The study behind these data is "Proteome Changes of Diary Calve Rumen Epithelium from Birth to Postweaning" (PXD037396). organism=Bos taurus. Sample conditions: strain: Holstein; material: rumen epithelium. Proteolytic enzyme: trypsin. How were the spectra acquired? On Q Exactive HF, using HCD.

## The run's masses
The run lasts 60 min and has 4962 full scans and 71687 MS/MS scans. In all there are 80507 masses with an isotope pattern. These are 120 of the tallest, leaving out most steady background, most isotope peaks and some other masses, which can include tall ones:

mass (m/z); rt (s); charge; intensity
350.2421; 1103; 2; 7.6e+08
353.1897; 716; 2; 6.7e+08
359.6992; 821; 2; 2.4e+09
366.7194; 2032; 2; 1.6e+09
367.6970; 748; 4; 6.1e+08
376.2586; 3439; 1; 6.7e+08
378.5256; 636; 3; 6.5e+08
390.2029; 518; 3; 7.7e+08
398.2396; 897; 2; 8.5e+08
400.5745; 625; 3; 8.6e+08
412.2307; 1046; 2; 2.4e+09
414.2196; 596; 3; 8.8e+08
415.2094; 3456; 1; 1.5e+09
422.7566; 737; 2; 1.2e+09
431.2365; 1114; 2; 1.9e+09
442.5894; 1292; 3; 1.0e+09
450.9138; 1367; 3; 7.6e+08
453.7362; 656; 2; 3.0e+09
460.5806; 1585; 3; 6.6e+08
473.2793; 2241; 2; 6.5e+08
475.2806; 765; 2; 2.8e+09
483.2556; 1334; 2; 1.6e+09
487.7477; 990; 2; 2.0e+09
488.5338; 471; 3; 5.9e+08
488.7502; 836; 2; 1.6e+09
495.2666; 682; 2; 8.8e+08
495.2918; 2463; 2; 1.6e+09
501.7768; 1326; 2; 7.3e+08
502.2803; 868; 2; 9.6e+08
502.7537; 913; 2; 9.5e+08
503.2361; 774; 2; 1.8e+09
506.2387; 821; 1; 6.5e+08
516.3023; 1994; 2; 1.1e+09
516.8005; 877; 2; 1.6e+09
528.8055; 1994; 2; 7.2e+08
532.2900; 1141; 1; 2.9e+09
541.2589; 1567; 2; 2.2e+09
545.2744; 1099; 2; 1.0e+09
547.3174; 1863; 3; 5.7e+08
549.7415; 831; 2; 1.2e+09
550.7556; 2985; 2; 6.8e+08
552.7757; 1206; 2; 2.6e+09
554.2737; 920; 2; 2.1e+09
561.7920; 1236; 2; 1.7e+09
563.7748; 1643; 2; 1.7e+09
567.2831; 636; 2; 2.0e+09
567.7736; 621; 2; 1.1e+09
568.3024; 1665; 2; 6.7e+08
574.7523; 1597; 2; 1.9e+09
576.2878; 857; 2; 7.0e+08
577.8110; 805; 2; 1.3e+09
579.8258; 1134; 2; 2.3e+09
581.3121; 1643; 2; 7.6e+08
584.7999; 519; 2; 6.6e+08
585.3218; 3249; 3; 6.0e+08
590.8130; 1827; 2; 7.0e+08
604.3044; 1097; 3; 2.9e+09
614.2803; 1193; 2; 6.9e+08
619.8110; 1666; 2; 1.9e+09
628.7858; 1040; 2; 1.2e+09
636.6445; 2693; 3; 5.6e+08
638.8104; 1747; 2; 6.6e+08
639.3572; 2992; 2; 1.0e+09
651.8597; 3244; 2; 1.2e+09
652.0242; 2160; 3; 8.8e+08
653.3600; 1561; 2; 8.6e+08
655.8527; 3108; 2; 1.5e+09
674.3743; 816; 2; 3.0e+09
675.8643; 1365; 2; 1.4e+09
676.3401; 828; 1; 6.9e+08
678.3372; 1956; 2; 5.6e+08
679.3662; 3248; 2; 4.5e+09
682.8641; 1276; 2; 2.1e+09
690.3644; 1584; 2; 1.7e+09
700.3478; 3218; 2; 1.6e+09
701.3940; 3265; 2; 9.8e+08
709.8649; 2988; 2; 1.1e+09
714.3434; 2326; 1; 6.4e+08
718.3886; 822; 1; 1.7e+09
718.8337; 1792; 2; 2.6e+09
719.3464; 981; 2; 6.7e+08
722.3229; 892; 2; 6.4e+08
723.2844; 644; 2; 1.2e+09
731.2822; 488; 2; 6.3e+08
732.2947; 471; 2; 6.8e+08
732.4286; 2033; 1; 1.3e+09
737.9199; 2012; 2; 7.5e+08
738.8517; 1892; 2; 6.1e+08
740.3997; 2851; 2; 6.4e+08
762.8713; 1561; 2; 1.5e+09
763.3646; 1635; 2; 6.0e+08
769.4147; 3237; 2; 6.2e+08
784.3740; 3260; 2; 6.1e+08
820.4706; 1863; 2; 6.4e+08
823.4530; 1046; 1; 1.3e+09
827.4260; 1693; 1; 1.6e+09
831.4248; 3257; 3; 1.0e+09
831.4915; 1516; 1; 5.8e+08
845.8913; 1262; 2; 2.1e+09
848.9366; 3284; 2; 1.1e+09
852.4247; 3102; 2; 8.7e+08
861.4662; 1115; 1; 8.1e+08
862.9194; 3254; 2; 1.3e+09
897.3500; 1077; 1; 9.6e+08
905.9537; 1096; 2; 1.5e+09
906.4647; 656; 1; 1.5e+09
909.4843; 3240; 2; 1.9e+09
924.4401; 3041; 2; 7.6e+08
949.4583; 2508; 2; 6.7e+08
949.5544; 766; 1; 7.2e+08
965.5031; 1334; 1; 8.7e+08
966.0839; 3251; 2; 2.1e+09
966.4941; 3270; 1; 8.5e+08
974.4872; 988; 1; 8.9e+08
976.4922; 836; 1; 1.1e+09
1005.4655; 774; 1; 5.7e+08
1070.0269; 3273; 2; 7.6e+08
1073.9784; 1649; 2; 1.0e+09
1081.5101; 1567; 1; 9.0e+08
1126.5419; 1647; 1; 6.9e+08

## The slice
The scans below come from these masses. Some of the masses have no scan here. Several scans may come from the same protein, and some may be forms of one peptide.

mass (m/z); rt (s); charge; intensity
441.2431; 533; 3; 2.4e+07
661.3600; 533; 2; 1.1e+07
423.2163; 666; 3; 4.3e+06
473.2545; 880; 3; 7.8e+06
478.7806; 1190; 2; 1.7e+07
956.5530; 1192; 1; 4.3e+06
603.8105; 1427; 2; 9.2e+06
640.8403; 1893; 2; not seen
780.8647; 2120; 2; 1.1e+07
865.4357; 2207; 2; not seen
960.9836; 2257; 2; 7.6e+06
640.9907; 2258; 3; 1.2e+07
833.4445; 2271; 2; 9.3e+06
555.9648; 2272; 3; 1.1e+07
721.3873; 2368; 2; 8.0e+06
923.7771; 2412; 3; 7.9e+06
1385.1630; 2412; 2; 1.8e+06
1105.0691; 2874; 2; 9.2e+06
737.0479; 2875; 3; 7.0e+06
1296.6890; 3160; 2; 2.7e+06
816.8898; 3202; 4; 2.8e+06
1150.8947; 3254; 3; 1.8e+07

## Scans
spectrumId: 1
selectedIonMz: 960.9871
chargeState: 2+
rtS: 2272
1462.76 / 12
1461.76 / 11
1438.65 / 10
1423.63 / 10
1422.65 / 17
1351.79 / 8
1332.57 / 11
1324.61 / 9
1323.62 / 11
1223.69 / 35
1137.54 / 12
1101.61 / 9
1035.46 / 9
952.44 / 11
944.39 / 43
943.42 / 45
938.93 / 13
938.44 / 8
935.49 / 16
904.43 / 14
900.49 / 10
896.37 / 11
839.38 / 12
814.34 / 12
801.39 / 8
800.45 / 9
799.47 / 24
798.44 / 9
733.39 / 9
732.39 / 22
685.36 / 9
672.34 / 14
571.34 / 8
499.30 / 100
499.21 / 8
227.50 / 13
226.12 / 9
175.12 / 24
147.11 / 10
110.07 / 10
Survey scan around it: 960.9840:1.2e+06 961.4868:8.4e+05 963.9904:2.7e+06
Candidates:
#1 ILQQDWSDHLADPAGVR (very strong)
Protein: Envoplakin (EVPL, E1B9N6)
Peak annotations: H immonium at 110.07; y1 at 175.12; y5 at 499.30; y7 at 685.36; y8 at 798.44; y15-NH3(2+) at 839.38; y16(2+) at 904.43; y9 at 935.49; y11 at 1137.54; y12 at 1323.62; b12 at 1422.65; y13 at 1438.65

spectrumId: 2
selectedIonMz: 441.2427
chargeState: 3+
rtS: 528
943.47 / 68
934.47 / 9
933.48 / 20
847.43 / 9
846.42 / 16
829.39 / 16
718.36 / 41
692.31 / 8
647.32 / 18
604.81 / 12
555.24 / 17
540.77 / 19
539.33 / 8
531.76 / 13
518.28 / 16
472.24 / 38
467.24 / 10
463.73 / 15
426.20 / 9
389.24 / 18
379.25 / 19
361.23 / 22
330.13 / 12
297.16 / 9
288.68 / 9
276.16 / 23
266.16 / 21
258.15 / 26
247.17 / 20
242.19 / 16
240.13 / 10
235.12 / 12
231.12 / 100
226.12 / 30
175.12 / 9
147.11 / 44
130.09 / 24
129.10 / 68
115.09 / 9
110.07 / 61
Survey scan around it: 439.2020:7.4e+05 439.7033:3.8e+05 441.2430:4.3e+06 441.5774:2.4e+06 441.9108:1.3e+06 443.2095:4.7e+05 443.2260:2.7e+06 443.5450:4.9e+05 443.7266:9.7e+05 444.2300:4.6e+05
Candidates:
#1 LKHPQAEEIEK (very strong)
Protein: Envoplakin (EVPL, E1B9N6)
Peak annotations: H immonium at 110.07; y1-H2O at 129.10; y1-NH3 at 130.09; y1 at 147.11; internal PQ at 226.12; internal HP at 235.12; b2 at 242.19; y2-H2O at 258.15; internal KH at 266.16; y2 at 276.16; internal PQA at 297.16; internal AEE at 330.13; b3-H2O at 361.23; b3 at 379.25; y3 at 389.24; internal PQAE at 426.20; y8-NH3(2+) at 463.73; b8(2+) at 467.24; y8(2+) at 472.24; y4 at 518.28; y9-H2O(2+) at 531.76; y9(2+) at 540.77; internal PQAEE at 555.24; y10(2+) at 604.81; y5 at 647.32; y6 at 718.36; y7-NH3 at 829.39; y7 at 846.42; b8 at 933.48; y8 at 943.47

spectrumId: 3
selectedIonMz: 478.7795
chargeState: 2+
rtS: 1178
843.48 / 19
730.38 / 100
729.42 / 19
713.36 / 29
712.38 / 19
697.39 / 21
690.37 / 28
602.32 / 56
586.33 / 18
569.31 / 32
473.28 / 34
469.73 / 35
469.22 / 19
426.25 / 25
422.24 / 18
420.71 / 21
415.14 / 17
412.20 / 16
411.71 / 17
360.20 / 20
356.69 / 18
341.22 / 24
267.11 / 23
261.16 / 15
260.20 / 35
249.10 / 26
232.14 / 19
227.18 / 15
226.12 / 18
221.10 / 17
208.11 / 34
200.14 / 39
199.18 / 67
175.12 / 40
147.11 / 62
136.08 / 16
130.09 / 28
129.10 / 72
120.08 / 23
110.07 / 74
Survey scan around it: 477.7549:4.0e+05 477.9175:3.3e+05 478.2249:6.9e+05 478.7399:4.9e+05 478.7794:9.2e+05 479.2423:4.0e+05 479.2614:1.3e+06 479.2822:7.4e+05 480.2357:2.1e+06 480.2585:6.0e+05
Candidates:
#1 LLQEIQGR (very strong)
Protein: Envoplakin (EVPL, E1B9N6)
Peak annotations: y1 at 175.12; a2 at 199.18; b2 at 227.18; y2 at 232.14; y6-H2O(2+) at 356.69; y3 at 360.20; y7(2+) at 422.24; y4 at 473.28; y5 at 602.32; y6-H2O at 712.38; y6-NH3 at 713.36; y6 at 730.38; y7 at 843.48

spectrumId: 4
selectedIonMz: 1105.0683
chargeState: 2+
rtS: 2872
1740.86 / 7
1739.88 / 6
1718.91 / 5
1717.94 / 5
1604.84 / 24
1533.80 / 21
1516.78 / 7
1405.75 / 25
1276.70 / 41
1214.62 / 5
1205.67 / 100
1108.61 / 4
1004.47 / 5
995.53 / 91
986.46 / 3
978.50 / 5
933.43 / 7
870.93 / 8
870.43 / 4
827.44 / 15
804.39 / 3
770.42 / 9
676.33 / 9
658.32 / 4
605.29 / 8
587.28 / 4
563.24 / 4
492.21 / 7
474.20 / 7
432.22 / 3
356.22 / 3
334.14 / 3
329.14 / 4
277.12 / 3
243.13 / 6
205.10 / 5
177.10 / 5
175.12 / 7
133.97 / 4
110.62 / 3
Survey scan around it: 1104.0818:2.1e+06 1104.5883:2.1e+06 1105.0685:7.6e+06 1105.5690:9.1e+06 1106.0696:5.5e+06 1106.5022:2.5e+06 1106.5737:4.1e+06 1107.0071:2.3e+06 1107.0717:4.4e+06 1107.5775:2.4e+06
Candidates:
#1 GFESALAQEAPIPAGPGALQER (very strong)
Protein: Envoplakin (EVPL, E1B9N6)
Peak annotations: y1 at 175.12; a2 at 177.10; b2 at 205.10; internal FE at 277.12; internal AQE at 329.14; b3 at 334.14; y3 at 432.22; b5-H2O at 474.20; b5 at 492.21; b6-H2O at 587.28; b6 at 605.29; b7-H2O at 658.32; b7 at 676.33; y7 at 770.42; b8 at 804.39; y8 at 827.44; b9 at 933.43; y10-NH3 at 978.50; b10-H2O at 986.46; y10 at 995.53; b10 at 1004.47; y11 at 1108.61; y12 at 1205.67; y13 at 1276.70; y14 at 1405.75; y15-NH3 at 1516.78; y15 at 1533.80; y16 at 1604.84

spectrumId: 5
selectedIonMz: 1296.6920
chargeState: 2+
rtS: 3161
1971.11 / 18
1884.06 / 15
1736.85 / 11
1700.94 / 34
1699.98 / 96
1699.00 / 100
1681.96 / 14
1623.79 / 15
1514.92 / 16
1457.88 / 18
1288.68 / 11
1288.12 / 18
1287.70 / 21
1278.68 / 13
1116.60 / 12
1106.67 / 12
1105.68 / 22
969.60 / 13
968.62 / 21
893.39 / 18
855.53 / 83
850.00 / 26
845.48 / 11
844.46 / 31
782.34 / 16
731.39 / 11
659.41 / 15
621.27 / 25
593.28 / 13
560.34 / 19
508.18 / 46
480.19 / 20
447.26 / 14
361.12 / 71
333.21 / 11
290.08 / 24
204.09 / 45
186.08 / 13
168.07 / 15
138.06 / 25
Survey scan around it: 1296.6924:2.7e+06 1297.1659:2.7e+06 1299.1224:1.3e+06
Candidates:
#1 C[+57.0215]EAFLSGQPSGPAALHLPVVLNSVK picked at isotope +1 (very strong)
Protein: Envoplakin (EVPL, E1B9N6)
Peak annotations: b2 at 290.08; y3 at 333.21; b3 at 361.12; y4 at 447.26; a4 at 480.19; b4 at 508.18; y5 at 560.34; a5 at 593.28; b5 at 621.27; y6 at 659.41; y17(2+) at 850.00; y8 at 855.53; b8 at 893.39; y9 at 968.62; y10 at 1105.68; parent-NH3(2+) at 1287.70; y14 at 1457.88; y15 at 1514.92; b16 at 1623.79; y17-NH3 at 1681.96; y17 at 1699.00; b17 at 1736.85; y19 at 1884.06; y20 at 1971.11

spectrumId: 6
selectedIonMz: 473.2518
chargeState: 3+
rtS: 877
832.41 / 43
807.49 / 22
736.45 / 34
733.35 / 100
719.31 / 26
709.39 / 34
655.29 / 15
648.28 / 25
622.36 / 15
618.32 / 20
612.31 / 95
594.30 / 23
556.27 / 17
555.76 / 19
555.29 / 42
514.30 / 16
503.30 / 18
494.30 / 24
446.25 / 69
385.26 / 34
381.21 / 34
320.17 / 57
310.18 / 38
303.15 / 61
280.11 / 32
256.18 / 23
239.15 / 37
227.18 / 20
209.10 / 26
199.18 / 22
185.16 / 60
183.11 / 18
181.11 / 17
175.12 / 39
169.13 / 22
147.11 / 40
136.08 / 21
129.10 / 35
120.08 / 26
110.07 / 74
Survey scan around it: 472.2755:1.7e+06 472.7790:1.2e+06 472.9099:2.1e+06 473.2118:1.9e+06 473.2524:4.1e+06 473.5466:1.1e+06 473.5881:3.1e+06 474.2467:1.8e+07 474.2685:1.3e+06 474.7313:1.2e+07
Candidates:
#1 VRPSDGPSQIAYK (very strong)
Protein: Envoplakin (EVPL, E1B9N6)
Peak annotations: b2-NH3(2+) at 120.08; y1-H2O at 129.10; Y immonium at 136.08; y1 at 147.11; b2-NH3 at 239.15; b2 at 256.18; y2 at 310.18; y3 at 381.21; y4 at 494.30; b5 at 555.29; b6-H2O at 594.30; b6 at 612.31; y5 at 622.36; y6 at 709.39

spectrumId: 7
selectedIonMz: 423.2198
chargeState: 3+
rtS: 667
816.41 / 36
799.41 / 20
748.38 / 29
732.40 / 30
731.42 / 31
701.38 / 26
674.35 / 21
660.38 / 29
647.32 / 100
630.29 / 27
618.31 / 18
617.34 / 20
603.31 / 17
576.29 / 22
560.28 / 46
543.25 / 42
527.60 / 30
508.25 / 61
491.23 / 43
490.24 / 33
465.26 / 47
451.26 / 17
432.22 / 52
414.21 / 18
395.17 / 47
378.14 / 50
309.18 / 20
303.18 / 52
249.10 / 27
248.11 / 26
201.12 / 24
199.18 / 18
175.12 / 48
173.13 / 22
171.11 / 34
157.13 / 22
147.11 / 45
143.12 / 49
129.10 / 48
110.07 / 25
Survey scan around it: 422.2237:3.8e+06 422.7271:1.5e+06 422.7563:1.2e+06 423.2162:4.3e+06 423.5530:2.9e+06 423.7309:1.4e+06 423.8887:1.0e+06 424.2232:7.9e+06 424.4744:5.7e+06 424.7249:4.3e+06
Candidates:
#1 QHELLSQEQR (very strong)
Protein: Envoplakin (EVPL, E1B9N6)
Peak annotations: H immonium at 110.07; internal LS-CO at 173.13; y1 at 175.12; internal LS at 201.12; b2-H2O at 248.11; b2-NH3 at 249.10; y2 at 303.18; b3-NH3 at 378.14; b3 at 395.17; y3-H2O at 414.21; y3 at 432.22; b4-H2O at 490.24; b4-NH3 at 491.23; b4 at 508.25; y4-NH3 at 543.25; y4 at 560.28; b5-H2O at 603.31; y5-NH3 at 630.29; y5 at 647.32

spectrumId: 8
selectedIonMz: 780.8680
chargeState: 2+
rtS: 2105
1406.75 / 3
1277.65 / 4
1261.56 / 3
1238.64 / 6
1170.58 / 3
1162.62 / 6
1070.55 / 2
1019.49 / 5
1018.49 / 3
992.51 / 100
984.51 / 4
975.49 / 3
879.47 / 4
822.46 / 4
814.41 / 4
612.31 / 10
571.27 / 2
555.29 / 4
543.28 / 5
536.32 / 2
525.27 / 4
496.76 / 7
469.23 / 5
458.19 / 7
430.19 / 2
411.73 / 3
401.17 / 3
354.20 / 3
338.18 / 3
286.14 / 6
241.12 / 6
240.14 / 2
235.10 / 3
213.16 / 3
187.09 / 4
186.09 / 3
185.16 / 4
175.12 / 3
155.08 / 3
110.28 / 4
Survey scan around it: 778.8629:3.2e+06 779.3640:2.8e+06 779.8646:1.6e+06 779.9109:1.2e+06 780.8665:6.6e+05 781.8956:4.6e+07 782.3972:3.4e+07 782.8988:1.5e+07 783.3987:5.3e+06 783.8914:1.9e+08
Candidates:
#1 MMQDAGLTYQQFK (strong)
Protein: Envoplakin (EVPL, E1B9N6)
Peak annotations: a2 at 235.10; y6 at 814.41; y8 at 984.51; y10 at 1170.58

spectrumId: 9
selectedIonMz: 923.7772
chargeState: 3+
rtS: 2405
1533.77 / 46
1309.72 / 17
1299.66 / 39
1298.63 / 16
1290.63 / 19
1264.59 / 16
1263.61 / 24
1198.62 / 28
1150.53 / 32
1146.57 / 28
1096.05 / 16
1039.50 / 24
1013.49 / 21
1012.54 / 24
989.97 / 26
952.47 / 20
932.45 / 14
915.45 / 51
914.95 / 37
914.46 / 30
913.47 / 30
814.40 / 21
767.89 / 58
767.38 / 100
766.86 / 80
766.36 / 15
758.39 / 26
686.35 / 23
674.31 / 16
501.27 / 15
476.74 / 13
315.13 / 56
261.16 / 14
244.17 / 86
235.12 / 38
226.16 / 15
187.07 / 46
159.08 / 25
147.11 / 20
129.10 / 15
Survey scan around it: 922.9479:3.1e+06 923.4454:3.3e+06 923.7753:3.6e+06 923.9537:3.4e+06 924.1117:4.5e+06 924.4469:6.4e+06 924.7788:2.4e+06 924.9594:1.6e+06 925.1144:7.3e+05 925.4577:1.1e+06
Candidates:
#1 GEQYTLVDNTDPHTWVVQGQAGEPK (very strong)
Protein: Envoplakin (EVPL, E1B9N6)
Peak annotations: y1-H2O at 129.10; y1 at 147.11; a2 at 159.08; b2 at 187.07; y2-H2O at 226.16; internal PH at 235.12; y2 at 244.17; b3 at 315.13; y5 at 501.27; b6-H2O at 674.31; y7 at 686.35; y14-H2O(2+) at 758.39; y8 at 814.40; y9 at 913.47; y17(2+) at 932.45; y18(2+) at 989.97; y10 at 1012.54; y19(2+) at 1039.50; y20(2+) at 1096.05; y21(2+) at 1146.57; y11 at 1198.62; y12 at 1299.66; y14 at 1533.77

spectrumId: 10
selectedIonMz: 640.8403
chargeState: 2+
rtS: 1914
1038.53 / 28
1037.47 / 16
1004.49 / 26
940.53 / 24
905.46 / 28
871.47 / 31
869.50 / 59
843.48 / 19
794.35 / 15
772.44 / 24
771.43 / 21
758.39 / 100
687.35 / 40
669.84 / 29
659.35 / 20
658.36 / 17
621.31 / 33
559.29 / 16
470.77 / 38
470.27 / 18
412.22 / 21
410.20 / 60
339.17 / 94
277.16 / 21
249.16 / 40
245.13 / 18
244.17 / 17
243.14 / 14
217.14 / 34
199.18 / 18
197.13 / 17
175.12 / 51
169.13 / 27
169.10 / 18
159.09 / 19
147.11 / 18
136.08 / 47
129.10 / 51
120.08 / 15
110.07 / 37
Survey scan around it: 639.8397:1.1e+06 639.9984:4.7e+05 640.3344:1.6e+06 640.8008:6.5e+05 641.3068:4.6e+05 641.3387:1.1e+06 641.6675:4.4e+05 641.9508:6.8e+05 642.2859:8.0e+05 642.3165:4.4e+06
Candidates:
#1 [-17.0265]-QLNALAQQQQR (very strong)
Protein: Envoplakin (EVPL, E1B9N6)
Peak annotations: y1 at 175.12; a2 at 197.13; b3 at 339.17; b4 at 410.20; y4 at 559.29; y5 at 687.35; y6 at 758.39; y7 at 871.47

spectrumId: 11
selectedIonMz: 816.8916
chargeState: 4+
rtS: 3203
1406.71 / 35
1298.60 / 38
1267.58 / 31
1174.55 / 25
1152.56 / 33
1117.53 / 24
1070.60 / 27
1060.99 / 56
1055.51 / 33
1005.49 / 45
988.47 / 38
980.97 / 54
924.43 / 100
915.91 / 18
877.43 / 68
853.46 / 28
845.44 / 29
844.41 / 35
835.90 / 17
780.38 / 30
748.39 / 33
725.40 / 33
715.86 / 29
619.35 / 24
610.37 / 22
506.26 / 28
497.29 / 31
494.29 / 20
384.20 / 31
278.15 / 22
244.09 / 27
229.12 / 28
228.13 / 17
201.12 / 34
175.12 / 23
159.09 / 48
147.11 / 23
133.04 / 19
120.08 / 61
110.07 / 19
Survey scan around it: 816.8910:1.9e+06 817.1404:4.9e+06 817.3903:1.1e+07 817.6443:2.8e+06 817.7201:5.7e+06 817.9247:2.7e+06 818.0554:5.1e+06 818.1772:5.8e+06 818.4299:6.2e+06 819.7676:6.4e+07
Candidates:
#1 VEWQNFLNLC[+57.0215]IC[+57.0215]QESQLQHVEDYRR (strong)
Protein: Envoplakin (EVPL, E1B9N6)
Peak annotations: H immonium at 110.07; F immonium at 120.08; C(cam) immonium at 133.04; W immonium at 159.09; y1 at 175.12; a2 at 201.12; internal LN at 228.13; b2 at 229.12; y3 at 494.29; y11(2+) at 715.86; y12(2+) at 780.38; y13-NH3(2+) at 835.90; y13(2+) at 844.41; y14-NH3(2+) at 915.91; y14(2+) at 924.43; y15(2+) at 980.97; y16(2+) at 1060.99; y17(2+) at 1117.53; y18(2+) at 1174.55
Looks chimeric with: FVHLLDQSDQDFQEELDLMK/3 at m/z 817.39, with y1 at 147.11; y2 at 278.15; b3 at 384.20; b4 at 497.29; y4 at 506.26; b5 at 610.37; y5 at 619.35; b6 at 725.40; y6 at 748.39; b7 at 853.46; y7 at 877.43; y8 at 1005.49; b9 at 1055.51; y9 at 1152.56; y10 at 1267.58; b11 at 1298.60

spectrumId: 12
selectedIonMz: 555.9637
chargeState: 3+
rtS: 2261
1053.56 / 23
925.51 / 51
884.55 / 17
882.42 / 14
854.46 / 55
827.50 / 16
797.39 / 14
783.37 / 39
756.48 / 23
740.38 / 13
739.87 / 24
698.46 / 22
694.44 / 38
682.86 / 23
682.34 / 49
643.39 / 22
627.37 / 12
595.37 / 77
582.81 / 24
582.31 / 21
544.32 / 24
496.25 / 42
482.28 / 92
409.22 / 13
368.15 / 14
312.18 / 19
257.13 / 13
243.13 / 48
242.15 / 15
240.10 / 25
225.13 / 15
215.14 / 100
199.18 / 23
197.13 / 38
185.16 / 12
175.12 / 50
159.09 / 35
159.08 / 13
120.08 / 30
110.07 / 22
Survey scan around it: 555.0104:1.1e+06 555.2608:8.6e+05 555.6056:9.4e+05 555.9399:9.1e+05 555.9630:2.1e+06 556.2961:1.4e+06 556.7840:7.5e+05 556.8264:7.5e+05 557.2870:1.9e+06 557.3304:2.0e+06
Candidates:
#1 ELLEQQAC[+57.0215]VLGLHR (very strong)
Protein: Envoplakin (EVPL, E1B9N6)
Peak annotations: H immonium at 110.07; y1 at 175.12; a2 at 215.14; b2-H2O at 225.13; b2 at 243.13; internal QQ at 257.13; y2 at 312.18; y4 at 482.28; y10-NH3(2+) at 582.81; y5 at 595.37; y6 at 694.44; y7 at 854.46; y8 at 925.51; y9 at 1053.56

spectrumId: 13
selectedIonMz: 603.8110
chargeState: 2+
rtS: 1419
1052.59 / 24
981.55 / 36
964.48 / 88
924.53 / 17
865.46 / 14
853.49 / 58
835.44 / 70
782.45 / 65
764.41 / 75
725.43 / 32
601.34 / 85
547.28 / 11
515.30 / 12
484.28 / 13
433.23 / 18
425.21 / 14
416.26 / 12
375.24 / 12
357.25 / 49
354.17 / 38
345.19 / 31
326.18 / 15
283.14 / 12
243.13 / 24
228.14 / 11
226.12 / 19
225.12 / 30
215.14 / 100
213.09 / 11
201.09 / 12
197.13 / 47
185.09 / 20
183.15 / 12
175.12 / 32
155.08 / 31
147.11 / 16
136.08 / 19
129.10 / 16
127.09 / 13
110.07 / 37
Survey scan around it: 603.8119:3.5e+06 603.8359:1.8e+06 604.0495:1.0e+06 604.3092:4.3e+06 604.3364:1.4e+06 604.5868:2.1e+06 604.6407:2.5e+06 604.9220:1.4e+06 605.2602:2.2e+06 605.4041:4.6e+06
Candidates:
#1 EIEAYGQQLR (very strong)
Protein: Envoplakin (EVPL, E1B9N6)
Peak annotations: Y immonium at 136.08; y1 at 175.12; internal EA at 201.09; a2 at 215.14; b2-H2O at 225.12; b2 at 243.13; b3-H2O at 354.17; y3 at 416.26; y5 at 601.34; y6 at 764.41; y7 at 835.44; y8 at 964.48

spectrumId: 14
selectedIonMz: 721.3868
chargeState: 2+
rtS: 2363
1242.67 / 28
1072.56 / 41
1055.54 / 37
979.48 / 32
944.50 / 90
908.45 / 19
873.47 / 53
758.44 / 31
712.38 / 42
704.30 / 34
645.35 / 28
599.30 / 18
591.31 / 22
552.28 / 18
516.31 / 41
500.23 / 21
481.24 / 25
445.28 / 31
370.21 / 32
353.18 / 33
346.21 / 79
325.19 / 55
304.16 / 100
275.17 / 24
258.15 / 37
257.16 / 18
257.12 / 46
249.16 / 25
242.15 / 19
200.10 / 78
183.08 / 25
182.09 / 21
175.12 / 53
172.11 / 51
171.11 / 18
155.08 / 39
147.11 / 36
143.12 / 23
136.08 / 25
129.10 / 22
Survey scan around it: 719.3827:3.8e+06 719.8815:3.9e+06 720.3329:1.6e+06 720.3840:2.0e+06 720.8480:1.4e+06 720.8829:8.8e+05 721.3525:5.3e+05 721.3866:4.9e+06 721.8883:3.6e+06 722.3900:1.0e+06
Candidates:
#1 QAGLQADLEAVAQK (very strong)
Protein: Envoplakin (EVPL, E1B9N6)
Peak annotations: y1-H2O at 129.10; internal GL-CO at 143.12; y1 at 147.11; internal GL at 171.11; a2 at 172.11; b2-H2O at 182.09; b2-NH3 at 183.08; b2 at 200.10; internal LQ at 242.15; b3 at 257.12; y2-H2O at 257.16; y2-NH3 at 258.15; y2 at 275.17; y3 at 346.21; b4-NH3 at 353.18; b4 at 370.21; y4 at 445.28; b5-NH3 at 481.24; y5 at 516.31; b6-NH3 at 552.28; y6 at 645.35; parent-H2O(2+) at 712.38; y7 at 758.44; y8 at 873.47; b9-H2O at 908.45; y9 at 944.50; b10-H2O at 979.48; y10-NH3 at 1055.54; y10 at 1072.56; y12 at 1242.67

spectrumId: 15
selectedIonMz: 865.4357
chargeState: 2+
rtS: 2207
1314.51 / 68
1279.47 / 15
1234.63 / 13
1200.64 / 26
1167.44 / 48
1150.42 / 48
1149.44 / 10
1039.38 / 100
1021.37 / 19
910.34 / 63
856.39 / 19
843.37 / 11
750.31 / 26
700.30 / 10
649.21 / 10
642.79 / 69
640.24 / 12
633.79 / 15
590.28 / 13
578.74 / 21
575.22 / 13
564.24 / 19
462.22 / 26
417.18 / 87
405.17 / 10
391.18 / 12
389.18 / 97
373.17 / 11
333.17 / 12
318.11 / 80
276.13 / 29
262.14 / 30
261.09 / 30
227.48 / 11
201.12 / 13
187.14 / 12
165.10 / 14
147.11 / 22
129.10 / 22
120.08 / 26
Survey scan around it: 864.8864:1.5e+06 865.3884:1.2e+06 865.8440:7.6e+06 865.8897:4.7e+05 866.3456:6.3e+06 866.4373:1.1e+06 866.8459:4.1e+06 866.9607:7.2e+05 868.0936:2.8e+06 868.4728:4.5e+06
Candidates:
#1 YRDVQVLC[+57.0215]SLYGEK (strong)
Protein: Envoplakin (EVPL, E1B9N6)
Peak annotations: y1-H2O at 129.10; y1 at 147.11; y3 at 333.17; y10-NH3(2+) at 590.28; y7 at 856.39; b10 at 1234.63

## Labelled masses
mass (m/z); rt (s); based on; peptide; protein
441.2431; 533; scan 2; LKHPQAEEIEK; EVPL
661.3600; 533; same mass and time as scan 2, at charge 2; LKHPQAEEIEK; EVPL
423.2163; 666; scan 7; QHELLSQEQR; EVPL
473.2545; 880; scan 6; VRPSDGPSQIAYK; EVPL
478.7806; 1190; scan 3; LLQEIQGR; EVPL
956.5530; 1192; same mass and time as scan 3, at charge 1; LLQEIQGR; EVPL
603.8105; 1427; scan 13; EIEAYGQQLR; EVPL
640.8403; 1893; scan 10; [-17.0265]-QLNALAQQQQR; EVPL
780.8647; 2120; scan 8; MMQDAGLTYQQFK; EVPL
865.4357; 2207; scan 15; YRDVQVLC[+57.0215]SLYGEK; EVPL
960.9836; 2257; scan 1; ILQQDWSDHLADPAGVR; EVPL
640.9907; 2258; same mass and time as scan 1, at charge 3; ILQQDWSDHLADPAGVR; EVPL
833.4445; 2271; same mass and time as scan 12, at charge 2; ELLEQQAC[+57.0215]VLGLHR; EVPL
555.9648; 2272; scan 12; ELLEQQAC[+57.0215]VLGLHR; EVPL
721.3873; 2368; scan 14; QAGLQADLEAVAQK; EVPL
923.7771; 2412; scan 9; GEQYTLVDNTDPHTWVVQGQAGEPK; EVPL
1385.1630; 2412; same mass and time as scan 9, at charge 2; GEQYTLVDNTDPHTWVVQGQAGEPK; EVPL
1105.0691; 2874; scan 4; GFESALAQEAPIPAGPGALQER; EVPL
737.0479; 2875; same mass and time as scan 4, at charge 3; GFESALAQEAPIPAGPGALQER; EVPL
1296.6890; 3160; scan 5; C[+57.0215]EAFLSGQPSGPAALHLPVVLNSVK picked at isotope +1; EVPL
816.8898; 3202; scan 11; VEWQNFLNLC[+57.0215]IC[+57.0215]QESQLQHVEDYRR; EVPL
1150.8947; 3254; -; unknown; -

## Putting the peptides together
- Scans 1, 2, 3, 4, 5, 6, 7, 8, 9, 10, 11, 12, 13, 14 and 15: 15 peptides of Envoplakin (EVPL, E1B9N6). These scans cover residues 107-117, 188-197, 238-265, 273-282, 313-337, 434-458, 584-608, 611-624, 644-665, 675-688, 738-750, 768-780, 787-794 and 980-993 of its 2017 residues.